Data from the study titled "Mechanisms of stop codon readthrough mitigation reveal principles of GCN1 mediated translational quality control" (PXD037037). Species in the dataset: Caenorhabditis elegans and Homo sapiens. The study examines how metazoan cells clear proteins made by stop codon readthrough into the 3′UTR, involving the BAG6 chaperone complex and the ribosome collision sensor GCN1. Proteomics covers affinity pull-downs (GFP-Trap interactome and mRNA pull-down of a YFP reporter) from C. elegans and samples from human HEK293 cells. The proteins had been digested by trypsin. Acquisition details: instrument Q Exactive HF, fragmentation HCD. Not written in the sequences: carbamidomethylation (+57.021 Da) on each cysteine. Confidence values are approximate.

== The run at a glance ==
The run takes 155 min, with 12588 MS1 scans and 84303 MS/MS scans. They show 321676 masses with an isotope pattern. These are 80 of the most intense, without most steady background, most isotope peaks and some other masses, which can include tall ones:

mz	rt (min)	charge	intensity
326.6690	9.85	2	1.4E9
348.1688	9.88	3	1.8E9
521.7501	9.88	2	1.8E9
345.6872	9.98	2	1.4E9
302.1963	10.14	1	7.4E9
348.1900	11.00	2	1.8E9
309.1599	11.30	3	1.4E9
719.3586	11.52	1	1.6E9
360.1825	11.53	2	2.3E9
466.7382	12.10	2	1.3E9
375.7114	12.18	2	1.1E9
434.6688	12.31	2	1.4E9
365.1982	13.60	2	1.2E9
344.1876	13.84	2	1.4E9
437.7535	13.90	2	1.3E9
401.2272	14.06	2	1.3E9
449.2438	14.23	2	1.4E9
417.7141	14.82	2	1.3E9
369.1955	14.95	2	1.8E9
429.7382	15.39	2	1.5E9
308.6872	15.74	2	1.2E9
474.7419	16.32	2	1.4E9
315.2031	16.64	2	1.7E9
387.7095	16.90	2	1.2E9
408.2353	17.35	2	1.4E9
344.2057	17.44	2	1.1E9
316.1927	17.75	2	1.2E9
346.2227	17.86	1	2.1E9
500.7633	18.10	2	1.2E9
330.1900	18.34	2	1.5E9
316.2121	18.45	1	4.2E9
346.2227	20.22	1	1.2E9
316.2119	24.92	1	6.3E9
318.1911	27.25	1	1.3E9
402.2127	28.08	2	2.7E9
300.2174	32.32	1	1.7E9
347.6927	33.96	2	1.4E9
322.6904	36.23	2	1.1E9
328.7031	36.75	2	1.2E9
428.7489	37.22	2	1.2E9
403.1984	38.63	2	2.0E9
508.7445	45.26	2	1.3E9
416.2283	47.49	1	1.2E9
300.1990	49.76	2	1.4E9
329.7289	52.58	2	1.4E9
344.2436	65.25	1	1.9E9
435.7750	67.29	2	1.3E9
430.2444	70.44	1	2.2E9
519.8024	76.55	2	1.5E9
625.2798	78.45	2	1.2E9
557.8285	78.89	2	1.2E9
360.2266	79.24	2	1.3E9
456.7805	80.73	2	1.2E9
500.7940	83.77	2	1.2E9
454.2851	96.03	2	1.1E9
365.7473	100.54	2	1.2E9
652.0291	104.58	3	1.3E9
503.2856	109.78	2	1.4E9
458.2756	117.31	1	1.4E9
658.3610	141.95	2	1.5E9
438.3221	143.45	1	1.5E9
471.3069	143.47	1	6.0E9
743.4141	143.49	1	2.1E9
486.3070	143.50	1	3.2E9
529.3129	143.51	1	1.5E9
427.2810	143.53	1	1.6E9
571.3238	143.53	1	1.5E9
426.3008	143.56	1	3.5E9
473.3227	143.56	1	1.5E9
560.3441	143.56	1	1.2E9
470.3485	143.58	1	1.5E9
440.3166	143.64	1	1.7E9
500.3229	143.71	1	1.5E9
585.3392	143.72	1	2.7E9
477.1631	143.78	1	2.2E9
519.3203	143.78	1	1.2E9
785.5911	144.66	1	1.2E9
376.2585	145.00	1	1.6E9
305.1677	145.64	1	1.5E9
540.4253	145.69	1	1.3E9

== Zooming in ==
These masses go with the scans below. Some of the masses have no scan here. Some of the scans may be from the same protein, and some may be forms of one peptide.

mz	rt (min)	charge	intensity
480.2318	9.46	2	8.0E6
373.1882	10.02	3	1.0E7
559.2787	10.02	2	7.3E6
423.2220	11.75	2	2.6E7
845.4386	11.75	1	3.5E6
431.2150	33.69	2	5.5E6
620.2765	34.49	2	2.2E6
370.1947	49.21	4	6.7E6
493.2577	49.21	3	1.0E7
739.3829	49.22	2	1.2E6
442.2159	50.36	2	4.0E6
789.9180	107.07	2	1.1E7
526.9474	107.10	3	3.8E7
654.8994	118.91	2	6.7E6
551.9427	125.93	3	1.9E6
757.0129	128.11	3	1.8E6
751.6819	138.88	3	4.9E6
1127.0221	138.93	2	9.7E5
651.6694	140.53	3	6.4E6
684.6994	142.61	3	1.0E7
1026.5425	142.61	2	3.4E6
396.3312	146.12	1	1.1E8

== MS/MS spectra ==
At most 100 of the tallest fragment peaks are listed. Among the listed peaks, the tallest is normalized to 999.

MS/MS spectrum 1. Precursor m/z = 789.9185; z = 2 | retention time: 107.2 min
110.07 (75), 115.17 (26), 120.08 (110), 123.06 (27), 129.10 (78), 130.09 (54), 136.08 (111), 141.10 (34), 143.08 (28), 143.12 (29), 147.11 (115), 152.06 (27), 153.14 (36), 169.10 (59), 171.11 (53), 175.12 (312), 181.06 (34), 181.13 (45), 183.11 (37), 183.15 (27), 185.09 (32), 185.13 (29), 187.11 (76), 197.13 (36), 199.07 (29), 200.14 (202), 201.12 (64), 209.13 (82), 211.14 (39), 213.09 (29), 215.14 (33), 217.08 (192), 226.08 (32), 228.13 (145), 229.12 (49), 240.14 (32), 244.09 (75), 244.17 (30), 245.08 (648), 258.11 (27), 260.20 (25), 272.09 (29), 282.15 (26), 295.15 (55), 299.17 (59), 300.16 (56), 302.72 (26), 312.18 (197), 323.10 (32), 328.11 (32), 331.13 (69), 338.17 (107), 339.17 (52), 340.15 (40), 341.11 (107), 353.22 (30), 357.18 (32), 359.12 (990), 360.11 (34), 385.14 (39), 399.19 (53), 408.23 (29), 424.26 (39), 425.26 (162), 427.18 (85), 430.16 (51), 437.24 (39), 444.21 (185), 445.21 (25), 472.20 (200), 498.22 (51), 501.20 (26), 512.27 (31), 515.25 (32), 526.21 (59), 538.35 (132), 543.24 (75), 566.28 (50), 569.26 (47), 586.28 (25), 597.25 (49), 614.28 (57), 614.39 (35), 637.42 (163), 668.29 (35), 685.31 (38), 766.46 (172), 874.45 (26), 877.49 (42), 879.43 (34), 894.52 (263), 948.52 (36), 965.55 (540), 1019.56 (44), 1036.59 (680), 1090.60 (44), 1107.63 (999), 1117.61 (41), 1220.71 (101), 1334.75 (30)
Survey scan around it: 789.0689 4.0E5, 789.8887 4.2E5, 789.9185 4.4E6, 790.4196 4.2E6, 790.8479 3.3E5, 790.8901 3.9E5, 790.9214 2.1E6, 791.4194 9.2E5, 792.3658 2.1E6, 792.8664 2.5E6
Fragment annotation: 1107.63 (y10), 359.12 (b3), 1036.59 (y9), 245.08 (b2), 965.55 (y8), 175.12 (y1), 894.52 (y7), 200.14 (internal-NI-28), 472.20 (b4), 312.18 (y2), 217.08 (a2), 444.21 (a4), 766.46 (y6), 637.42 (y5), 425.26 (y3), 228.13 (internal-NI), 538.35 (y4), 341.11 (b3-18), 1220.71 (y11), 244.09 (internal-EN), 110.07 (immonium H), 543.24 (b5), 331.13 (a3), 201.12 (internal-EV-28), 299.17 (internal-NIA), 526.21 (b5-17), 614.28 (b6), 295.15 (y2-17), 339.17 (internal-ENI-18), 229.12 (internal-EV), 597.25 (b6-17), 1090.60 (y10-17), 1019.56 (y9-17), 877.49 (y7-17), 685.31 (b7), 948.52 (y8-17), 668.29 (b7-17), 226.08 (internal-EN-18), 515.25 (a5), 357.18 (internal-ENI), 1334.75 (y12), 185.13 (internal-IA), 408.23 (y3-17), 143.08 (internal-AA), 258.11 (internal-QE)
Proposed peptides:
1. DENIAAAQEVLLHR (prob. 0.99)
Source protein: Fructose-bisphosphate aldolase 1 (aldo-1, P54216)

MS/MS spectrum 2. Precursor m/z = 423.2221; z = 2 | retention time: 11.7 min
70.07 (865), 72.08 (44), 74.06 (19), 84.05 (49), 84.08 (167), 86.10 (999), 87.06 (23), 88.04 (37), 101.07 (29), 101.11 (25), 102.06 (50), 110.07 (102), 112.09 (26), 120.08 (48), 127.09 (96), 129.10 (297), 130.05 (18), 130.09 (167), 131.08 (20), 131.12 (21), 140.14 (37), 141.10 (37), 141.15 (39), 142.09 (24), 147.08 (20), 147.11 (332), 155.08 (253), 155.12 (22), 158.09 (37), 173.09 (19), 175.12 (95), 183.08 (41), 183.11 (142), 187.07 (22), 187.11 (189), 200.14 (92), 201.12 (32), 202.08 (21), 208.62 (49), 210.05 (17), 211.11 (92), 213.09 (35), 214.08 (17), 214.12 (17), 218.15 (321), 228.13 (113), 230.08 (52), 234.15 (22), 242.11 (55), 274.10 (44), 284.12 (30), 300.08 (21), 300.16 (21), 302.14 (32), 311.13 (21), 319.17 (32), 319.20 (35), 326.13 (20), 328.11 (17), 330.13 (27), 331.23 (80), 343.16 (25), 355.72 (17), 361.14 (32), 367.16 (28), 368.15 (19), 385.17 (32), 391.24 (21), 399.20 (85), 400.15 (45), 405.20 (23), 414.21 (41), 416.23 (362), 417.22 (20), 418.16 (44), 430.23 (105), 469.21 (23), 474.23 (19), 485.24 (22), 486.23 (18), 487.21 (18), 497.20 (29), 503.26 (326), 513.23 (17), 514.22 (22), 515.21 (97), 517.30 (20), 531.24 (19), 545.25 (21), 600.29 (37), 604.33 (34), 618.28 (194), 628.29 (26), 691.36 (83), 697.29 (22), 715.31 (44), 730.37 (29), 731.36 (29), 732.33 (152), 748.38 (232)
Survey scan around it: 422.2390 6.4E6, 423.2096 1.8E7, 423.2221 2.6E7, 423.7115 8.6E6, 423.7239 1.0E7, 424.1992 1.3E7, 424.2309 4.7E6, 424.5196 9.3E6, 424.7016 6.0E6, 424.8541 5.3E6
Fragment annotation: 86.10 (immonium L/I), 70.07 (immonium P), 147.11 (y1), 218.15 (y2), 129.10 (y1-18), 155.08 (b2), 748.38 (y8), 84.08 (immonium K-17), 130.09 (y1-17), 515.21 (b6), 127.09 (a2), 200.14 (y2-18), 691.36 (y7), 331.23 (y3), 242.11 (b3), 102.06 (immonium E), 84.05 (immonium E-18), 274.10 (internal-SGE), 414.21 (precursor-18(2+)), 604.33 (y6), 361.14 (internal-SSGE), 201.12 (y2-17), 497.20 (b6-18), 731.36 (y8-17), 730.37 (y8-18), 628.29 (b7), 101.11 (immonium K), 187.07 (internal-GE), 300.16 (internal-GEI), 311.13 (b4-18), 517.30 (y5), 368.15 (b5-18), 487.21 (a6), 214.12 (a3)
Proposed peptides:
1. PGSSGEIAK (prob. 0.99)
Source protein: Microtubule-associated protein homolog maph-1.1 (maph-1.1, P91859)

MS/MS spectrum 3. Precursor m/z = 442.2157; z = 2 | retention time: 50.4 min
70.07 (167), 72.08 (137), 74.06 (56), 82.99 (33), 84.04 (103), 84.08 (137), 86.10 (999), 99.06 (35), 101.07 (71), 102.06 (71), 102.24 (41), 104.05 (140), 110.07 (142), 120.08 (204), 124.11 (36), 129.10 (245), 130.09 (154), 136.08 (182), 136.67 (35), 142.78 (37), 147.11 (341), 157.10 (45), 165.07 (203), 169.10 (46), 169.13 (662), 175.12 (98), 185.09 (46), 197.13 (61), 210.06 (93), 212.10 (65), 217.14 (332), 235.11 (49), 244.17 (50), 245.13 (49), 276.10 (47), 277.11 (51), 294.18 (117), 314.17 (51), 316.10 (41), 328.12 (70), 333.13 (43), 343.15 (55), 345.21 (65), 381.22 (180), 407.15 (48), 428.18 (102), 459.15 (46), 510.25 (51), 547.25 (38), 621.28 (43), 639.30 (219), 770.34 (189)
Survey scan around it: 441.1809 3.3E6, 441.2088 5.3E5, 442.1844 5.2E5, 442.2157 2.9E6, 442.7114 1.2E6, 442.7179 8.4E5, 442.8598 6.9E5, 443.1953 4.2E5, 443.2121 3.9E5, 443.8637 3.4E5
Fragment annotation: 86.10 (immonium L/I), 147.11 (y1), 217.14 (a2), 129.10 (y1-18), 639.30 (y5), 120.08 (immonium F), 770.34 (y6), 381.22 (y3), 130.09 (y1-17), 104.05 (immonium M), 84.08 (immonium K-17), 294.18 (y2), 84.04 (immonium E-18), 102.06 (immonium E), 510.25 (y4), 235.11 (internal-SF), 245.13 (b2), 621.28 (y5-18)
Proposed peptides:
1. LMEESFK (prob. 0.99)
Source protein: Calponin-homology (CH) domain-containing protein (cpt-2, G5ECS9)

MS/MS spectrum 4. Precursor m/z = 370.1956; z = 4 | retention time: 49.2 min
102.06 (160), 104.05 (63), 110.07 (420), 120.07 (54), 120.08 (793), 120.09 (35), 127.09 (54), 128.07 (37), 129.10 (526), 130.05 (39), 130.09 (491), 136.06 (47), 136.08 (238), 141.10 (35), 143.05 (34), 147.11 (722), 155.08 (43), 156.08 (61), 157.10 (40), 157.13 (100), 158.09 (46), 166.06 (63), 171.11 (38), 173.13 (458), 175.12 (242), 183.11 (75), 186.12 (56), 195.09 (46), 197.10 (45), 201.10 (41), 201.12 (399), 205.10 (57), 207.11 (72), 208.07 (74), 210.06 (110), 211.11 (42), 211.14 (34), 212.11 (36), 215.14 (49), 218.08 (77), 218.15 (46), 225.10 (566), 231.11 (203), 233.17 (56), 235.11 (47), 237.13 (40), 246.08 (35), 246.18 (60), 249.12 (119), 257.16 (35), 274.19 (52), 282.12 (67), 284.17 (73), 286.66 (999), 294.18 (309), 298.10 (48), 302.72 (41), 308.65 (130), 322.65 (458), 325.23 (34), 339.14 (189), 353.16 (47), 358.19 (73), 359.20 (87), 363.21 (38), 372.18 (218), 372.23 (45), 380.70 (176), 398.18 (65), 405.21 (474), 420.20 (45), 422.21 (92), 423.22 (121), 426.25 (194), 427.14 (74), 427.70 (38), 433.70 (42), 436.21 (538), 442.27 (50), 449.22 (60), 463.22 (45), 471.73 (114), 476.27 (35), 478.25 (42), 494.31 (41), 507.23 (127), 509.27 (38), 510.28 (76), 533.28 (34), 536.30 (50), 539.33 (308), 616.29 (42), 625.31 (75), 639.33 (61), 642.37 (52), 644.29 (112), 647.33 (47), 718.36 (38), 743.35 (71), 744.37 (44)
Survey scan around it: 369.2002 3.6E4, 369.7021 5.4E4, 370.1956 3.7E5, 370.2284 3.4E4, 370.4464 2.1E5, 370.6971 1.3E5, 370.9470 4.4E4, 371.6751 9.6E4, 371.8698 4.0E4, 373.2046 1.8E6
Fragment annotation: 120.08 (immonium F), 147.11 (y1), 225.10 (b2), 436.21 (b8(2+)), 129.10 (y1-18), 130.09 (y1-17), 405.21 (y3-18), 322.65 (b6(2+)), 110.07 (immonium H), 294.18 (y2), 372.18 (b7(2+)), 339.14 (b3), 102.06 (immonium E), 507.23 (b5), 423.22 (y3), 471.73 (b9(2+)), 644.29 (b6), 359.20 (y6-18(2+)), 743.35 (b7), 536.30 (y4), 420.20 (internal-HNPA), 463.22 (b9-17(2+)), 197.10 (a2), 616.29 (a6), 237.13 (internal-HV), 427.70 (b8-17(2+)), 212.11 (internal-NP), 533.28 (internal-PAHVQ)
Proposed peptides:
1. SHNPAHVQALEFK (prob. 0.99)
Source protein: Calponin-homology (CH) domain-containing protein (cpt-2, G5ECS9)

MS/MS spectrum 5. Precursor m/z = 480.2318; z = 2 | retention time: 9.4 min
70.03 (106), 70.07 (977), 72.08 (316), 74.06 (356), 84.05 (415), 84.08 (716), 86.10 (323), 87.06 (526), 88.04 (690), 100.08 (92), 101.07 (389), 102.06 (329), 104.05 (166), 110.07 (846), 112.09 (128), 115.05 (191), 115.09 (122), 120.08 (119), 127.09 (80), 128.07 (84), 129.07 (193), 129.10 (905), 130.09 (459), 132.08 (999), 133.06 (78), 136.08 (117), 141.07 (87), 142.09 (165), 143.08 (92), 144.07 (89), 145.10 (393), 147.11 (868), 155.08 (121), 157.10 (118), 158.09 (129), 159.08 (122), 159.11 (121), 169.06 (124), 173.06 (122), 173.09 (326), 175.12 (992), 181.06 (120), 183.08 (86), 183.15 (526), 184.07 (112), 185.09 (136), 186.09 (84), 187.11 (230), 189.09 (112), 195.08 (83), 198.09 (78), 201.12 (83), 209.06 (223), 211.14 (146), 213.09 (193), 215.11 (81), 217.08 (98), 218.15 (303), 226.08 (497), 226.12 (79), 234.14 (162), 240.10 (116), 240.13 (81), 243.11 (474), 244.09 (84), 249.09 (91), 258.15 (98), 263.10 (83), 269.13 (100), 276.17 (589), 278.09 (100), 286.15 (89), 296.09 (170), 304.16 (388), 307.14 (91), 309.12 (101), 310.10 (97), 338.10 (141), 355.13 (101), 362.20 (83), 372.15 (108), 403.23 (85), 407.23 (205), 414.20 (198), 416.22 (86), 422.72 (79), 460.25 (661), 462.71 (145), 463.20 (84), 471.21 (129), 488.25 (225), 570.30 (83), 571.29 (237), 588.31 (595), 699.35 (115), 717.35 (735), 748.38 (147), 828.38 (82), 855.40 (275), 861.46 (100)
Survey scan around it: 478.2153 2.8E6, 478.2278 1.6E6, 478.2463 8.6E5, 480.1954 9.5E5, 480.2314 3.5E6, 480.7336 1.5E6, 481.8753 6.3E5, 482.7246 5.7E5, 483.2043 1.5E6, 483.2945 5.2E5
Fragment annotation: 175.12 (y1), 717.35 (y6), 460.25 (y4), 588.31 (y5), 87.06 (a1), 226.08 (b2-17), 243.11 (b2), 84.05 (immonium E-18), 101.07 (immonium Q), 304.16 (y2), 102.06 (immonium E), 72.08 (immonium V), 571.29 (y5-17), 414.20 (y7-18(2+)), 158.09 (y1-17), 112.09 (immonium R-17), 372.15 (b3), 355.13 (b3-17), 286.15 (y2-18), 403.23 (y3), 570.30 (y5-18), 828.38 (y7-17), 215.11 (a2)
Proposed peptides:
1. NQEQGVER (prob. 0.99)
Source protein: Insulin-like receptor (daf-2, Q968Y9)

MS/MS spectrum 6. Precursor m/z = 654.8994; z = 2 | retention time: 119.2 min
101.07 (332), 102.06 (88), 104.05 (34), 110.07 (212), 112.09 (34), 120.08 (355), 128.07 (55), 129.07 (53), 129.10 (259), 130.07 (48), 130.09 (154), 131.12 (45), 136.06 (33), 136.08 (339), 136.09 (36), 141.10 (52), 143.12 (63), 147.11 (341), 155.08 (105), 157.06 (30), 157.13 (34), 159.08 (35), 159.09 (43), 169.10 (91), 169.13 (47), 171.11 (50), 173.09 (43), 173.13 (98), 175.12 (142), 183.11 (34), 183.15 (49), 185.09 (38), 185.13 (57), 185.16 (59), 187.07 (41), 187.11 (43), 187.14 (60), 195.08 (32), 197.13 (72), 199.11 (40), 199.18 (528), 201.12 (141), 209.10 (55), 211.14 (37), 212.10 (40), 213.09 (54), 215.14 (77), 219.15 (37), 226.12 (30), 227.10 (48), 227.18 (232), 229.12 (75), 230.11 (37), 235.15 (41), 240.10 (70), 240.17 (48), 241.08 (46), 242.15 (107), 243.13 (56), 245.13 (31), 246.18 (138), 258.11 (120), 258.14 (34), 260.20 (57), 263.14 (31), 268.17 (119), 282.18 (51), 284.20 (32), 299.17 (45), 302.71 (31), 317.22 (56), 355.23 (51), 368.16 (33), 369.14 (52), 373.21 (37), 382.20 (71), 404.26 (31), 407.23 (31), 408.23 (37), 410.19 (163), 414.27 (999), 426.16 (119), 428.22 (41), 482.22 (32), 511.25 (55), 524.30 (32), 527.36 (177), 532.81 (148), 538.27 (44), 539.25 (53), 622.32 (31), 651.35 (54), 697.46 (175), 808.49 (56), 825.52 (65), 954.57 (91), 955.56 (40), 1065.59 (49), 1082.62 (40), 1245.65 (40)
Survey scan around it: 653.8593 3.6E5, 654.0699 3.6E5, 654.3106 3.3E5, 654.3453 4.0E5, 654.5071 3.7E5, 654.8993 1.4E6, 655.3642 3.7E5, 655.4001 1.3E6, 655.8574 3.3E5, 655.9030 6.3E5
Fragment annotation: 414.27 (y4), 199.18 (a2), 147.11 (y1), 101.07 (immonium Q), 129.10 (y1-18), 227.18 (b2), 527.36 (y5), 697.46 (y7), 130.09 (y1-17), 532.81 (y10-18(2+)), 268.17 (internal-IPG), 102.06 (immonium E), 825.52 (y8), 260.20 (y2), 317.22 (y3), 808.49 (y8-17), 651.35 (b6-18), 355.23 (b3), 1065.59 (y10-17), 299.17 (internal-QGI), 428.22 (internal-EQGI), 1082.62 (y10), 284.20 (internal-GII)
Proposed peptides:
1. LLQEQGIIPGIK (prob. 0.99)
Source protein: Fructose-bisphosphate aldolase 1 (aldo-1, P54216)

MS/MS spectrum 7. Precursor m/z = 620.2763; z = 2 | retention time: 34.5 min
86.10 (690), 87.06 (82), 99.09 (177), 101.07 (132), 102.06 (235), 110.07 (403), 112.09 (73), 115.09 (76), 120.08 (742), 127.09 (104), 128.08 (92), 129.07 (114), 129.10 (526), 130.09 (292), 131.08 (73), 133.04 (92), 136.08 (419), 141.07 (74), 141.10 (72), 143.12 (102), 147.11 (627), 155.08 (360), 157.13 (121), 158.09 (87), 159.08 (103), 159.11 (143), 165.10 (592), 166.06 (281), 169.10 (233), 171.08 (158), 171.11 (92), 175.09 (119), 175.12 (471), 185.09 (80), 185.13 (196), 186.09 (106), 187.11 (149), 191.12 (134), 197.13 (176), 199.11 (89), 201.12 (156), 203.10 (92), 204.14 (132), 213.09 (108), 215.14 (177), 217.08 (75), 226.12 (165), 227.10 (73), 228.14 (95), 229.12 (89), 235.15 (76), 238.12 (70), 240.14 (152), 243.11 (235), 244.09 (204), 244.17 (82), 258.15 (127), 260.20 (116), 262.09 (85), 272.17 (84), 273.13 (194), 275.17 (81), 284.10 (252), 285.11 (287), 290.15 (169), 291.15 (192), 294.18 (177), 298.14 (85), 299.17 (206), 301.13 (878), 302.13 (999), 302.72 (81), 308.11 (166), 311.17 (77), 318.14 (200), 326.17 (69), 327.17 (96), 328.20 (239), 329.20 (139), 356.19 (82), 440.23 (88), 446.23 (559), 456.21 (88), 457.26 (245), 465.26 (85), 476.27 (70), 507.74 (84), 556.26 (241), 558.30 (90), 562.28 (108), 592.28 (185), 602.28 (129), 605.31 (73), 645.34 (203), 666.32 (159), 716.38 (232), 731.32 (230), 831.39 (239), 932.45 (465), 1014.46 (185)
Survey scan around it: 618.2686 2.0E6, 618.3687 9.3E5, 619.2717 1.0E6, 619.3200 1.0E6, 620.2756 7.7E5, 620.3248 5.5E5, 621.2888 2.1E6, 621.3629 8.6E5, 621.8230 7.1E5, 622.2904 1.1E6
Fragment annotation: 120.08 (immonium F), 175.12 (y1), 932.45 (y9), 457.26 (y4), 831.39 (y8), 716.38 (y7), 645.34 (y6), 308.11 (b2), 133.04 (immonium C(cam)), 558.30 (y5), 440.23 (y4-17), 158.09 (y1-17), 87.06 (immonium N), 112.09 (immonium R-17)
Proposed peptides:
1. FCTDASTPANR (prob. 0.99)
Source protein: Insulin-like receptor (daf-2, Q968Y9)

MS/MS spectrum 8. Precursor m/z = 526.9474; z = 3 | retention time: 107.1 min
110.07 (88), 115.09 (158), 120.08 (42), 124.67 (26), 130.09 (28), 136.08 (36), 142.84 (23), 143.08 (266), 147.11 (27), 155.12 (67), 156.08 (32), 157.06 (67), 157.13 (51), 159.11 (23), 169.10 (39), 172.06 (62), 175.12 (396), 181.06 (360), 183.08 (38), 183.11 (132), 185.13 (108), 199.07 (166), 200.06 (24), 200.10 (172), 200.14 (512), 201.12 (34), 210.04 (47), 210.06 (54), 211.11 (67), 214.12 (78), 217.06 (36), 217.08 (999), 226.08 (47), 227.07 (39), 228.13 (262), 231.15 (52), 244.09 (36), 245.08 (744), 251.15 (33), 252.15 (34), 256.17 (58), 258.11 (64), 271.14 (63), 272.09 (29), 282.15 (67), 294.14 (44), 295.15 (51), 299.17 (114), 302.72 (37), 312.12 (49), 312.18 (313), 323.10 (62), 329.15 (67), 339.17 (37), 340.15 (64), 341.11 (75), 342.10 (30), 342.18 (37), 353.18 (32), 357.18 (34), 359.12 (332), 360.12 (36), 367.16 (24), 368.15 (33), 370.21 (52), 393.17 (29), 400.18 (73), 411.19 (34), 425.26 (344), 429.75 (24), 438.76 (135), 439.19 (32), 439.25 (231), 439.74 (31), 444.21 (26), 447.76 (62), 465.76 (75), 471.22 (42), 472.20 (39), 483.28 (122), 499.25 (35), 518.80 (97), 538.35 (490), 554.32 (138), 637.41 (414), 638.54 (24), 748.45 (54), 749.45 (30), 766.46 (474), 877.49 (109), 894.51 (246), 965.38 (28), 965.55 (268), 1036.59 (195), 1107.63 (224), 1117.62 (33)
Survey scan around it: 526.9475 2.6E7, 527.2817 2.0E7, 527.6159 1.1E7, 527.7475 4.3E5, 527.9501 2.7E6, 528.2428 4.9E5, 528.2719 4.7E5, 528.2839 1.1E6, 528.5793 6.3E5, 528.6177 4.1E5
Same neutral mass as scan 1, at another charge and at about the same time. Shared peaks include scan 1's y3, y4, y5, y6, y7, y8, y9 and y10.
Fragment annotation: 217.08 (a2), 245.08 (b2), 200.14 (internal-NI-28), 538.35 (y4), 766.46 (y6), 637.41 (y5), 175.12 (y1), 425.26 (y3), 359.12 (b3), 312.18 (y2), 965.55 (y8), 143.08 (internal-AA), 228.13 (internal-NI), 894.51 (y7), 439.25 (y7-17(2+)), 1107.63 (y10), 1036.59 (y9), 200.10 (internal-AQ), 115.09 (internal-AA-28), 554.32 (y10(2+)), 438.76 (y7-18(2+)), 483.28 (y8(2+)), 299.17 (internal-NIA), 877.49 (y7-17), 185.13 (internal-IA), 518.80 (y9(2+)), 110.07 (immonium H), 214.12 (internal-AAA), 341.11 (b3-18), 400.18 (internal-AAQE), 329.15 (internal-AQE), 258.11 (internal-QE), 271.14 (internal-AAQ), 447.76 (y7(2+)), 256.17 (internal-IAA), 748.45 (y6-18), 370.21 (internal-NIAA), 295.15 (y2-17), 157.13 (internal-IA-28), 226.08 (internal-EN-18), 472.20 (b4), 227.07 (b2-18), 342.18 (internal-AAAQ), 339.17 (internal-ENI-18), 244.09 (internal-EN), 357.18 (internal-ENI), 251.15 (internal-LH), 444.21 (a4)
Proposed peptides:
1. DENIAAAQEVLLHR (prob. 0.99)
Source protein: Fructose-bisphosphate aldolase 1 (aldo-1, P54216)

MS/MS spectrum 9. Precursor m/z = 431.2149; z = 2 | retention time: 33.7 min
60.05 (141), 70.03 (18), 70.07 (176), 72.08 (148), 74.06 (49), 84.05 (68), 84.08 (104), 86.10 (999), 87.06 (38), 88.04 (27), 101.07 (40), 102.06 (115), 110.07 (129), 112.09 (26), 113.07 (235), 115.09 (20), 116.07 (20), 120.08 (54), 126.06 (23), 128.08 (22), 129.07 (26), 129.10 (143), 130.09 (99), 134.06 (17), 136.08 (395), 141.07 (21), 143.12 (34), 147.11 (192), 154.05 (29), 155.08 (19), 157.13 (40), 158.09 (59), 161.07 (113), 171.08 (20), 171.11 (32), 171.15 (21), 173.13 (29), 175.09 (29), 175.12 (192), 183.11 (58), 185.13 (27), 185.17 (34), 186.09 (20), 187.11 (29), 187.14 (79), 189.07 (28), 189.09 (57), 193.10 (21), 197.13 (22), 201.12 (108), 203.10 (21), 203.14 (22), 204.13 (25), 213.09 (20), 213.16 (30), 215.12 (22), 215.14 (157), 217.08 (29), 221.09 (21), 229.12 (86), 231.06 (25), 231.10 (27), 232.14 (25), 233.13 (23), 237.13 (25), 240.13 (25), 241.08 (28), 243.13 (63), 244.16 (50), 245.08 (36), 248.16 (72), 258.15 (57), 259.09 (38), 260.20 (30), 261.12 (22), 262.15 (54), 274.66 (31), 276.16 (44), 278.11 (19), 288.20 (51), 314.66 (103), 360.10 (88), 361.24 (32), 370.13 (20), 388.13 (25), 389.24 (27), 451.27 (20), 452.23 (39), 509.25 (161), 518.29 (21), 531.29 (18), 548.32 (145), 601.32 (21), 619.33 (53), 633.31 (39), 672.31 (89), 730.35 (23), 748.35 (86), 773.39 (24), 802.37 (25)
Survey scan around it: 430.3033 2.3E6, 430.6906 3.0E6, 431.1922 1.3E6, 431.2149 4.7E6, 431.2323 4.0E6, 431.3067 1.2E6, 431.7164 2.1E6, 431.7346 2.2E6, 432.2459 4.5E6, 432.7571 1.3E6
Fragment annotation: 86.10 (immonium L/I), 147.11 (y1), 129.10 (y1-18), 102.06 (immonium E), 201.12 (a2), 84.08 (immonium K-17), 130.09 (y1-17), 360.10 (internal-DDE), 229.12 (b2), 748.35 (y6), 84.05 (immonium E-18), 258.15 (y2-18), 276.16 (y2), 633.31 (y5), 88.04 (immonium D), 389.24 (y3), 518.29 (y4)
Proposed peptides:
1. LDDELEK (prob. 0.98)
Source protein: Microtubule-associated protein homolog maph-1.1 (maph-1.1, P91859) (or a close relative)

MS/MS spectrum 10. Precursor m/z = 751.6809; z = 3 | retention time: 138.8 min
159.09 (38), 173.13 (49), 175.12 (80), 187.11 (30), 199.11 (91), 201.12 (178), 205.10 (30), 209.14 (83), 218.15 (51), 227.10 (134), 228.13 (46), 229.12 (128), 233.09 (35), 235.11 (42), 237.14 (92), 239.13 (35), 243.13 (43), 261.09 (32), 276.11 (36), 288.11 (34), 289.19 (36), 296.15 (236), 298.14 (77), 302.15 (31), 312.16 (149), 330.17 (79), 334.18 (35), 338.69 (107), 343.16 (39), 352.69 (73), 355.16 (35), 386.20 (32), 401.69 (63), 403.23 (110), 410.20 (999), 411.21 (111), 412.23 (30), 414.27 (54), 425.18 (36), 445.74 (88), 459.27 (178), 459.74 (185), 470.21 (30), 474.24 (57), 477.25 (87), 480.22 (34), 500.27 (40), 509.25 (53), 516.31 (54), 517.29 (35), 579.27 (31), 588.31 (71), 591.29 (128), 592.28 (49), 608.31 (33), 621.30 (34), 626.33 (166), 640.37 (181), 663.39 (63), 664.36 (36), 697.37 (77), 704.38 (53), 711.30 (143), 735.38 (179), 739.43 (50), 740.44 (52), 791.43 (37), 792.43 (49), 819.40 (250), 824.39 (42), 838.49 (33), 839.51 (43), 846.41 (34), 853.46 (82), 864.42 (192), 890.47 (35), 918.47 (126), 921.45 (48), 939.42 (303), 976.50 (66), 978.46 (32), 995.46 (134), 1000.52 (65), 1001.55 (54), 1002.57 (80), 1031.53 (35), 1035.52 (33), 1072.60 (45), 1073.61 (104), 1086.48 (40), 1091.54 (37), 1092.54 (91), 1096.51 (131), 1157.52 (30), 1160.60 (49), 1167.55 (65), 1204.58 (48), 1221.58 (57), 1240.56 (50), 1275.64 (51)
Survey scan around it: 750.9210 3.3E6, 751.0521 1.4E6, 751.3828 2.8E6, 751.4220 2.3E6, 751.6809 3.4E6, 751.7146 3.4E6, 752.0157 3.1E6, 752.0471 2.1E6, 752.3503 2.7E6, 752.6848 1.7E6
Fragment annotation: 939.42 (b9), 864.42 (y7), 735.38 (y6), 459.27 (y4), 711.30 (b7), 995.46 (y8), 1096.51 (y9), 237.14 (b2), 209.14 (a2), 175.12 (y1), 588.31 (y5), 1167.55 (y10), 509.25 (b5), 1240.56 (b12-18), 824.39 (b8), 1086.48 (b10), 846.41 (y7-18), 579.27 (b11(2+)), 470.21 (b9(2+)), 1157.52 (b11)
Proposed peptides:
1. HVSANSDLDFATMEFEGLNR (prob. 0.99)
Source protein: Calponin-homology (CH) domain-containing protein (cpt-2, G5ECS9)

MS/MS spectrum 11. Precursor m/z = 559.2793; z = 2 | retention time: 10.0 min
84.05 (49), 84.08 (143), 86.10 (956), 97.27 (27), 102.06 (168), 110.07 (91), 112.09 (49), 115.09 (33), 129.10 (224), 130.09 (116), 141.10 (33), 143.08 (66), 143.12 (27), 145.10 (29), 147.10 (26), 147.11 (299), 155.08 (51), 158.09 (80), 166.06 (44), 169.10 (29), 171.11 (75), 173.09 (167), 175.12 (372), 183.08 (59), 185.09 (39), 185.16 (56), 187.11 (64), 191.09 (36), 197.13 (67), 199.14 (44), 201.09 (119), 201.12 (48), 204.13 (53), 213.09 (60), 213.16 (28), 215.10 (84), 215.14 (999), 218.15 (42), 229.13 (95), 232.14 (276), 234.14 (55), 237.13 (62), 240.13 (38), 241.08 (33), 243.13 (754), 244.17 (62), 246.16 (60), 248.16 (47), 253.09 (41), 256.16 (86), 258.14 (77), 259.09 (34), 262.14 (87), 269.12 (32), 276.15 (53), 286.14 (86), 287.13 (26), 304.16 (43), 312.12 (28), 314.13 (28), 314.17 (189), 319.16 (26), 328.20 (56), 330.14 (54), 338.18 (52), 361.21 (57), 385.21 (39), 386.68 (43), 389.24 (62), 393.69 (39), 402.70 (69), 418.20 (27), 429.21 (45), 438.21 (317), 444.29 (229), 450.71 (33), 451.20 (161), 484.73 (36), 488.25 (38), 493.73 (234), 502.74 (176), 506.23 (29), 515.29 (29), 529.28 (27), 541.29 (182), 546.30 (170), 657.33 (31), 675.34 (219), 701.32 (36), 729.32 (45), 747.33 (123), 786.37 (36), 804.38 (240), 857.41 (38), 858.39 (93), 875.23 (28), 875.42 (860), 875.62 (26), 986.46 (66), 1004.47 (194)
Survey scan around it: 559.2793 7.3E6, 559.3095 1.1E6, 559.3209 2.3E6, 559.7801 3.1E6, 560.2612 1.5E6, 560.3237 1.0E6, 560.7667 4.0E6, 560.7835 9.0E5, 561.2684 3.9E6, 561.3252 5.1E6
Fragment annotation: 215.14 (a2), 86.10 (immonium L/I), 875.42 (y7), 243.13 (b2), 438.21 (y7(2+)), 147.11 (y1), 804.38 (y6), 493.73 (y8-18(2+)), 129.10 (y1-18), 675.34 (y5), 1004.47 (y8), 314.17 (b3), 502.74 (y8(2+)), 546.30 (y4), 102.06 (immonium E), 173.09 (internal-EA-28), 84.08 (immonium K-17), 201.09 (internal-EA), 130.09 (y1-17), 858.39 (y7-17), 258.14 (y2-18), 402.70 (y6(2+)), 986.46 (y8-18), 183.08 (internal-EA-18), 276.15 (y2), 338.18 (y5(2+)), 112.09 (immonium R-17), 84.05 (immonium E-18), 429.21 (y7-18(2+)), 393.69 (y6-18(2+)), 857.41 (y7-18), 786.37 (y6-18), 259.09 (internal-EE), 241.08 (internal-EE-18), 657.33 (y5-18), 529.28 (y4-17)
Proposed peptides:
1. LEAEENREK (prob. 0.99)
Source protein: UBX domain-containing protein 1 (ubxn-1, Q9TXH9)

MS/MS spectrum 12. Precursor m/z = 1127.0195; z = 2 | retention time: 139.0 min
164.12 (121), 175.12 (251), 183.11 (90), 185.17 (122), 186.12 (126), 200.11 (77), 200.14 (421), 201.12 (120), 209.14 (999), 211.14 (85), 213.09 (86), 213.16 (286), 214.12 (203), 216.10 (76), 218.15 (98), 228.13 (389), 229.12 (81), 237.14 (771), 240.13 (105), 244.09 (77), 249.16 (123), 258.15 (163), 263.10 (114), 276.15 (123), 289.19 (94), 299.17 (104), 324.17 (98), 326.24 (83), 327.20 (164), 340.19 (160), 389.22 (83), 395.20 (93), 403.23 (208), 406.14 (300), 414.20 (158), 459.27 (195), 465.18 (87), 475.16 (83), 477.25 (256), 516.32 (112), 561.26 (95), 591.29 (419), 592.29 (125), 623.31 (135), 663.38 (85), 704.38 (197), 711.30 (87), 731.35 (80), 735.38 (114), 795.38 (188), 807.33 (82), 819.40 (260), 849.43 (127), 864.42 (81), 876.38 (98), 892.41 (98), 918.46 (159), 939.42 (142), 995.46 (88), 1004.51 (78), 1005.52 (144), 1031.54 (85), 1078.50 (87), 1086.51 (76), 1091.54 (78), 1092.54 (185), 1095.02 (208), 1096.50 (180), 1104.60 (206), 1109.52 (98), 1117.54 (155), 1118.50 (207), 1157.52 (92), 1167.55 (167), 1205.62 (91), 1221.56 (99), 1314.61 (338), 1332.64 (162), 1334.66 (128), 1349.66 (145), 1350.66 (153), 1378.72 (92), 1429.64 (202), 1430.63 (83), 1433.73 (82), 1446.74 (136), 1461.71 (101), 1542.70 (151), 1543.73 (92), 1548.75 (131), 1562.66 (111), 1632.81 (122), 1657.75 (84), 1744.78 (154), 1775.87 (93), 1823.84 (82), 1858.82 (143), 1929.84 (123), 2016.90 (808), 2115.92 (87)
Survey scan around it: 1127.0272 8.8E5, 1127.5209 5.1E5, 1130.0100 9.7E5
The same neutral mass as scan 10, in a different charge state and at about the same time. The peaks in common include that scan's b11, y1, y4, y6, y7, y8, y9 and y10.
Fragment annotation: 209.14 (a2), 2016.90 (y18), 237.14 (b2), 1314.61 (y11), 175.12 (y1), 1118.50 (precursor-17(2+)), 1429.64 (y12), 459.27 (y4), 1096.50 (y9), 1167.55 (y10), 258.15 (internal-VSA), 414.20 (internal-EGLN), 1744.78 (y15), 1858.82 (y16), 939.42 (b9), 1929.84 (y17), 735.38 (y6), 240.13 (internal-VSA-18), 324.17 (b3), 395.20 (b4), 1157.52 (b11), 995.46 (y8), 711.30 (b7), 1078.50 (y9-18), 1657.75 (y14), 864.42 (y7)
Proposed peptides:
1. HVSANSDLDFATMEFEGLNR (prob. 0.99)
Source protein: Calponin-homology (CH) domain-containing protein (cpt-2, G5ECS9)

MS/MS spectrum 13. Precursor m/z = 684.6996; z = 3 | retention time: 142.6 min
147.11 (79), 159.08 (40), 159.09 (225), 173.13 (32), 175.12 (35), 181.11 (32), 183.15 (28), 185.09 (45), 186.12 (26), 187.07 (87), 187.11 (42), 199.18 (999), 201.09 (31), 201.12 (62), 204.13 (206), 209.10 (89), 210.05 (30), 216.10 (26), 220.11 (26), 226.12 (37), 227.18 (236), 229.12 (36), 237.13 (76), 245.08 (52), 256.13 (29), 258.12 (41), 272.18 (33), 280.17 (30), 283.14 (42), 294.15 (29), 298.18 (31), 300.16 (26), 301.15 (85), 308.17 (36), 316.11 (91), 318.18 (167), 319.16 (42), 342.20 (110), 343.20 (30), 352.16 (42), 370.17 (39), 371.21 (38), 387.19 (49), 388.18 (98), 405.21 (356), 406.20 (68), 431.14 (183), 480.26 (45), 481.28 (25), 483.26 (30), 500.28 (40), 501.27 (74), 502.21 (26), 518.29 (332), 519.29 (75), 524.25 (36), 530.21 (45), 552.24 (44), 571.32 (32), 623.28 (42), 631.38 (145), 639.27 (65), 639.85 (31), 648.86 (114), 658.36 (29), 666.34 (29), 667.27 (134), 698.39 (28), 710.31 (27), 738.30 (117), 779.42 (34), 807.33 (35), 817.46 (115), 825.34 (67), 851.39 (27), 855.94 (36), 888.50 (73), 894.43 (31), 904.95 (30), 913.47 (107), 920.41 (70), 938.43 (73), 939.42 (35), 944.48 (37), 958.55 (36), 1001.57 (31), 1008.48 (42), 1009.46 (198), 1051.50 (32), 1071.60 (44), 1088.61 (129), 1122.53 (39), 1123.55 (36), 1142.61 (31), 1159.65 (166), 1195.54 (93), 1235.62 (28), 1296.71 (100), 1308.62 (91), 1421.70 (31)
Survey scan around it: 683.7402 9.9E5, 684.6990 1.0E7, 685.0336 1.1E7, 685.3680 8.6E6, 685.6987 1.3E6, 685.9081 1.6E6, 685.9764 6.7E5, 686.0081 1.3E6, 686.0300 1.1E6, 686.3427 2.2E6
Fragment annotation: 199.18 (a2), 405.21 (y4), 518.29 (y5), 227.18 (b2), 159.09 (immonium W), 204.13 (y2), 431.14 (internal-DAED), 318.18 (y3), 1159.65 (y11), 631.38 (y6), 1088.61 (y10), 817.46 (y7), 648.86 (y12(2+)), 342.20 (b3), 913.47 (y17(2+)), 1296.71 (y12), 388.18 (y4-17), 316.11 (internal-DAE), 209.10 (internal-HA), 187.07 (internal-DA), 301.15 (y3-17), 147.11 (y1), 237.13 (internal-VH), 501.27 (y5-17), 888.50 (y8), 201.12 (internal-SL), 245.08 (internal-ED), 387.19 (y4-18), 352.16 (internal-DVH), 187.11 (y2-17), 258.12 (internal-AW), 159.08 (internal-AS), 500.28 (y5-18), 371.21 (internal-LAW), 944.48 (b18-18(2+)), 229.12 (internal-LD), 855.94 (y16(2+)), 308.17 (internal-VHA), 181.11 (internal-HA-28), 1051.50 (b10), 571.32 (y11-18(2+)), 173.13 (internal-SL-28), 201.09 (internal-AE), 1001.57 (y9), 1421.70 (b13), 1142.61 (y11-17), 639.85 (y12-18(2+)), 904.95 (y17-17(2+)), 698.39 (y13(2+)), 1235.62 (b12), 186.12 (y2-18), 300.16 (y3-18)
Proposed peptides:
1. LLDAEDVHASLAWILSNGK (prob. 0.99)
Source protein: Calponin-homology (CH) domain-containing protein (cpt-2, G5ECS9)

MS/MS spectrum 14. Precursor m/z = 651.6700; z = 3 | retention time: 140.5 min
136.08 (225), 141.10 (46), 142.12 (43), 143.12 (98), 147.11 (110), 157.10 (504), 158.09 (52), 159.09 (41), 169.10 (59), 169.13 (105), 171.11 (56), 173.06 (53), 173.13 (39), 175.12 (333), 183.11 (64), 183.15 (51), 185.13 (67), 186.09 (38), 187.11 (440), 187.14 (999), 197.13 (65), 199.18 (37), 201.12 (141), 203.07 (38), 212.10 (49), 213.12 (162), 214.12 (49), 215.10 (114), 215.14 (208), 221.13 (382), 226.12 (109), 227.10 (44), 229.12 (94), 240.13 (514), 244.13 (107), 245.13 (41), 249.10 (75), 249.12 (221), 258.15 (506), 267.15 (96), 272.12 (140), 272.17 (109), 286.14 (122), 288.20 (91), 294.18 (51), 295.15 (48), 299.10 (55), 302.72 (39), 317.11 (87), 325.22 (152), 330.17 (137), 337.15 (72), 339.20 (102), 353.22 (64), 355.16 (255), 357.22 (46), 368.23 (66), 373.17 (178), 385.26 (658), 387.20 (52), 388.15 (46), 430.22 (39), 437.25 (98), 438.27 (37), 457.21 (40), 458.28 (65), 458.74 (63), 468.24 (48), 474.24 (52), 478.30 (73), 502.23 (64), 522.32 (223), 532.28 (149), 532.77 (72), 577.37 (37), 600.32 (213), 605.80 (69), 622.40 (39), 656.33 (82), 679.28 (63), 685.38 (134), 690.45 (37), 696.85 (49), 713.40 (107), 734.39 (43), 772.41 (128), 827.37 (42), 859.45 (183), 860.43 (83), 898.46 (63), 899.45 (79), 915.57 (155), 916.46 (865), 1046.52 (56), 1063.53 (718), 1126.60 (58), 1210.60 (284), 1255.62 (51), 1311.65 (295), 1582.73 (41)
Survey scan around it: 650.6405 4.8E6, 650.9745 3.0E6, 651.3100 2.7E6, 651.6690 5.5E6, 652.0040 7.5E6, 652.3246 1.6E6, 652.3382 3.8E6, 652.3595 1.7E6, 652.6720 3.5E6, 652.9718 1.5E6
Fragment annotation: 187.14 (internal-TI-28), 916.46 (y8), 1063.53 (y9), 385.26 (y3), 240.13 (b3-18), 258.15 (b3), 157.10 (b2), 221.13 (internal-TF-28), 175.12 (y1), 1311.65 (y11), 1210.60 (y10), 136.08 (immonium Y), 522.32 (y4), 249.12 (internal-TF), 215.14 (internal-TI), 859.45 (y7), 373.17 (internal-DGVT), 201.12 (internal-VT), 272.12 (internal-DGV), 330.17 (internal-TID), 685.38 (y5), 772.41 (y6), 286.14 (internal-IDG), 267.15 (internal-FF-28), 229.12 (internal-ID), 288.20 (y2), 656.33 (y11(2+)), 899.45 (y8-17), 605.80 (y10(2+)), 368.23 (y3-17), 197.13 (internal-TI-18), 183.11 (internal-VT-18), 353.22 (b4-18), 458.74 (y8(2+)), 898.46 (y8-18), 1046.52 (y9-17), 173.06 (internal-DG), 158.09 (y1-17), 696.85 (y12-18(2+)), 468.24 (b5-18), 295.15 (internal-FF), 430.22 (y7(2+)), 173.13 (internal-VT-28)
Proposed peptides:
1. GVTIDGVTFFGSSYHPLR (prob. 0.99)
Source protein: UPF0046 protein K07C11.7 (K07C11.7, Q21268)

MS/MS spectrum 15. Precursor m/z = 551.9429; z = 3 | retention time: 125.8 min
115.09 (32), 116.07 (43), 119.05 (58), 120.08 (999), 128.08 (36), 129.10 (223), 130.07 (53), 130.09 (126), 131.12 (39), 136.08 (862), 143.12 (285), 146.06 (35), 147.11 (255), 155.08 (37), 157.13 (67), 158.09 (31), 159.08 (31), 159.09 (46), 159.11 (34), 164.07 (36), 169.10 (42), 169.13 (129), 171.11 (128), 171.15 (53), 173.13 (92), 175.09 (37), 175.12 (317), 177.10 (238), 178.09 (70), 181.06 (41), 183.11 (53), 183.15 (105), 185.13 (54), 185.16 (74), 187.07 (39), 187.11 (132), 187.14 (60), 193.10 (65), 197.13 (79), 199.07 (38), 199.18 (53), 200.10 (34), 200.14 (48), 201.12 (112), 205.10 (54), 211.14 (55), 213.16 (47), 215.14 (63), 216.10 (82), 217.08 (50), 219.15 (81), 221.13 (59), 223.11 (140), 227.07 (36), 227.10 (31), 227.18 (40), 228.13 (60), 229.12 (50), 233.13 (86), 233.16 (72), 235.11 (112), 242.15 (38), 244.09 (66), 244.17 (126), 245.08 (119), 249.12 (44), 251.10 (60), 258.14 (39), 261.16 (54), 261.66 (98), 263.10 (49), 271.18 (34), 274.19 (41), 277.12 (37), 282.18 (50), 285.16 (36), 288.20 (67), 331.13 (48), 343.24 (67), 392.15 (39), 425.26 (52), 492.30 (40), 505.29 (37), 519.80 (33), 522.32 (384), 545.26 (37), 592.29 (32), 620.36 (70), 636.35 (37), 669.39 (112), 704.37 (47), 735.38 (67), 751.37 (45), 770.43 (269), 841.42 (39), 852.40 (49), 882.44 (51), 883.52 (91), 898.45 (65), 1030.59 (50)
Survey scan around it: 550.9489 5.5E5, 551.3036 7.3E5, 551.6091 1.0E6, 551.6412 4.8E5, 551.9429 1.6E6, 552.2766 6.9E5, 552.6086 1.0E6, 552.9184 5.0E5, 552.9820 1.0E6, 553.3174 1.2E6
Fragment annotation: 120.08 (immonium F), 136.08 (immonium Y), 522.32 (y4), 175.12 (y1), 770.43 (y6), 223.11 (a2), 669.39 (y5), 261.66 (y4(2+)), 883.52 (y7), 288.20 (y2), 251.10 (b2), 425.26 (y3), 1030.59 (y8), 331.13 (internal-SQD), 392.15 (internal-DEF), 505.29 (y4-17), 271.18 (y2-17), 158.09 (y1-17)
Proposed peptides:
1. YSQDEFITFPHLR as its M+1 isotope (prob. 0.99)
Source protein: Insulin-like receptor (daf-2, Q968Y9)

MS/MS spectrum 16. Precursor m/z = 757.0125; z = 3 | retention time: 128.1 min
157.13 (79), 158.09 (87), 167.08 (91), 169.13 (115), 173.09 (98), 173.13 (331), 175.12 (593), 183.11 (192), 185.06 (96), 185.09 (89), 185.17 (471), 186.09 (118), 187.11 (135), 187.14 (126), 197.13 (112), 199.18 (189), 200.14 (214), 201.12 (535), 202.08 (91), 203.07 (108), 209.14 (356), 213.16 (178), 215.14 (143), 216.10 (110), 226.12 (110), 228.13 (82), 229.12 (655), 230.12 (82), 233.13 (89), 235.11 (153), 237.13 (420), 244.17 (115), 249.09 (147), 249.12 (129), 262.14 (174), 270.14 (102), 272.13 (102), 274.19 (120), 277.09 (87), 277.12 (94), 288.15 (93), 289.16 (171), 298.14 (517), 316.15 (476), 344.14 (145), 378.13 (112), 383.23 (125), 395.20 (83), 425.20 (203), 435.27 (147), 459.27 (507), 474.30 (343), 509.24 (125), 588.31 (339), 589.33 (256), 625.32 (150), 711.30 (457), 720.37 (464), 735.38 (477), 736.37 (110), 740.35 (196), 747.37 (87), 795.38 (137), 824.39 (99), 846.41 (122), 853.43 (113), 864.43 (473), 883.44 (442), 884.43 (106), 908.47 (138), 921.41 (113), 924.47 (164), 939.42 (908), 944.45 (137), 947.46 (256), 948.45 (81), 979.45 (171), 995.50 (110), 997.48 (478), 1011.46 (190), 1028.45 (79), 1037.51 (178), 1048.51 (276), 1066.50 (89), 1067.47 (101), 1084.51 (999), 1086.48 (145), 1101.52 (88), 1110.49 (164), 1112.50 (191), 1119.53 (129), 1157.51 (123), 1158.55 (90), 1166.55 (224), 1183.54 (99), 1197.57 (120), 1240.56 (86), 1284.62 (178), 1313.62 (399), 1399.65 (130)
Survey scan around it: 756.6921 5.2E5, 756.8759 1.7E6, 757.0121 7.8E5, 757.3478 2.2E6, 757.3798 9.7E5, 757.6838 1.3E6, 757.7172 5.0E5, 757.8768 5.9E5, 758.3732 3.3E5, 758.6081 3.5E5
Relative to scan 12, the neutral mass is about 15.99 Da heavier. Recurring here: scan 12's b4, b7, b9, b11, y1, y4, y6 and y7. Moved by the same mass: scan 12's y8 to 1011.46, y9 to 1112.50, y10 to 1183.54.
Fragment annotation: 939.42 (b9), 175.12 (y1), 298.14 (internal-SDL-18), 459.27 (y4), 735.38 (y6), 316.15 (internal-SDL), 864.43 (y7), 711.30 (b7), 237.13 (b2), 209.14 (a2), 588.31 (y5), 1048.51 (y9-64), 947.46 (y8-64), 1112.50 (y9), 1011.46 (y8), 289.16 (y2), 1086.48 (b10), 344.14 (internal-DLD), 509.24 (b5), 1157.51 (b11), 846.41 (y7-18), 921.41 (b9-18), 378.13 (internal-TM[+15.9949]E), 272.13 (y2-17), 824.39 (b8), 1183.54 (y10), 1066.50 (y19(2+)), 158.09 (y1-17), 1240.56 (b12-18), 395.20 (b4)
Proposed peptides:
1. HVSANSDLDFATM[+15.9949]EFEGLNR (prob. 0.99)
Source protein: Calponin-homology (CH) domain-containing protein (cpt-2, G5ECS9)

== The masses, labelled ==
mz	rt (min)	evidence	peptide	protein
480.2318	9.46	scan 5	NQEQGVER	daf-2
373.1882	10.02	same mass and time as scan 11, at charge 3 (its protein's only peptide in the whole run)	LEAEENREK	ubxn-1 (rests on one peptide)
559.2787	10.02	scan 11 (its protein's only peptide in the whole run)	LEAEENREK	ubxn-1 (rests on one peptide)
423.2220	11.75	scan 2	PGSSGEIAK	maph-1.1
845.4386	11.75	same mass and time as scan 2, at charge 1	PGSSGEIAK	maph-1.1
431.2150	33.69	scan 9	LDDELEK	maph-1.1 (or a close relative)
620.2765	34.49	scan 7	FCTDASTPANR	daf-2
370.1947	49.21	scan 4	SHNPAHVQALEFK	cpt-2
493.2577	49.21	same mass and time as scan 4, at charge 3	SHNPAHVQALEFK	cpt-2
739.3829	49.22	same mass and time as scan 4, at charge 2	SHNPAHVQALEFK	cpt-2
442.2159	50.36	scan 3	LMEESFK	cpt-2
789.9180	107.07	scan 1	DENIAAAQEVLLHR	aldo-1
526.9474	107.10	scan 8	DENIAAAQEVLLHR	aldo-1
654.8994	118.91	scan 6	LLQEQGIIPGIK	aldo-1
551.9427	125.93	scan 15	YSQDEFITFPHLR as its M+1 isotope	daf-2
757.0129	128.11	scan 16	HVSANSDLDFATM[+15.9949]EFEGLNR	cpt-2
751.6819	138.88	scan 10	HVSANSDLDFATMEFEGLNR	cpt-2
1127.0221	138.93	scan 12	HVSANSDLDFATMEFEGLNR	cpt-2
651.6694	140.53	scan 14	GVTIDGVTFFGSSYHPLR	K07C11.7
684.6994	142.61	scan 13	LLDAEDVHASLAWILSNGK	cpt-2
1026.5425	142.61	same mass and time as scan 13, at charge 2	LLDAEDVHASLAWILSNGK	cpt-2
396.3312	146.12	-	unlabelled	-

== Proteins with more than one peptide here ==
- Scans 1, 6 and 8: 2 peptides of Fructose-bisphosphate aldolase 1 (aldo-1, P54216). These scans cover residues 97-108 and 320-333 of its 366 residues.
- Scans 2 and 9: 2 peptides of Microtubule-associated protein homolog maph-1.1 (maph-1.1, P91859). These scans cover residues 92-100 and 555-561 of its 878 residues. 1 of the peptides could also come from a close relative.
- Scans 3, 4, 10, 12, 13 and 16: 4 peptides of Calponin-homology (CH) domain-containing protein (cpt-2, G5ECS9). These scans cover residues 256-274, 378-384, 400-412 and 428-447 of its 646 residues.
- Scans 5, 7 and 15: 3 peptides of Insulin-like receptor (daf-2, Q968Y9). These scans cover residues 212-224, 350-357 and 826-836 of its 1846 residues.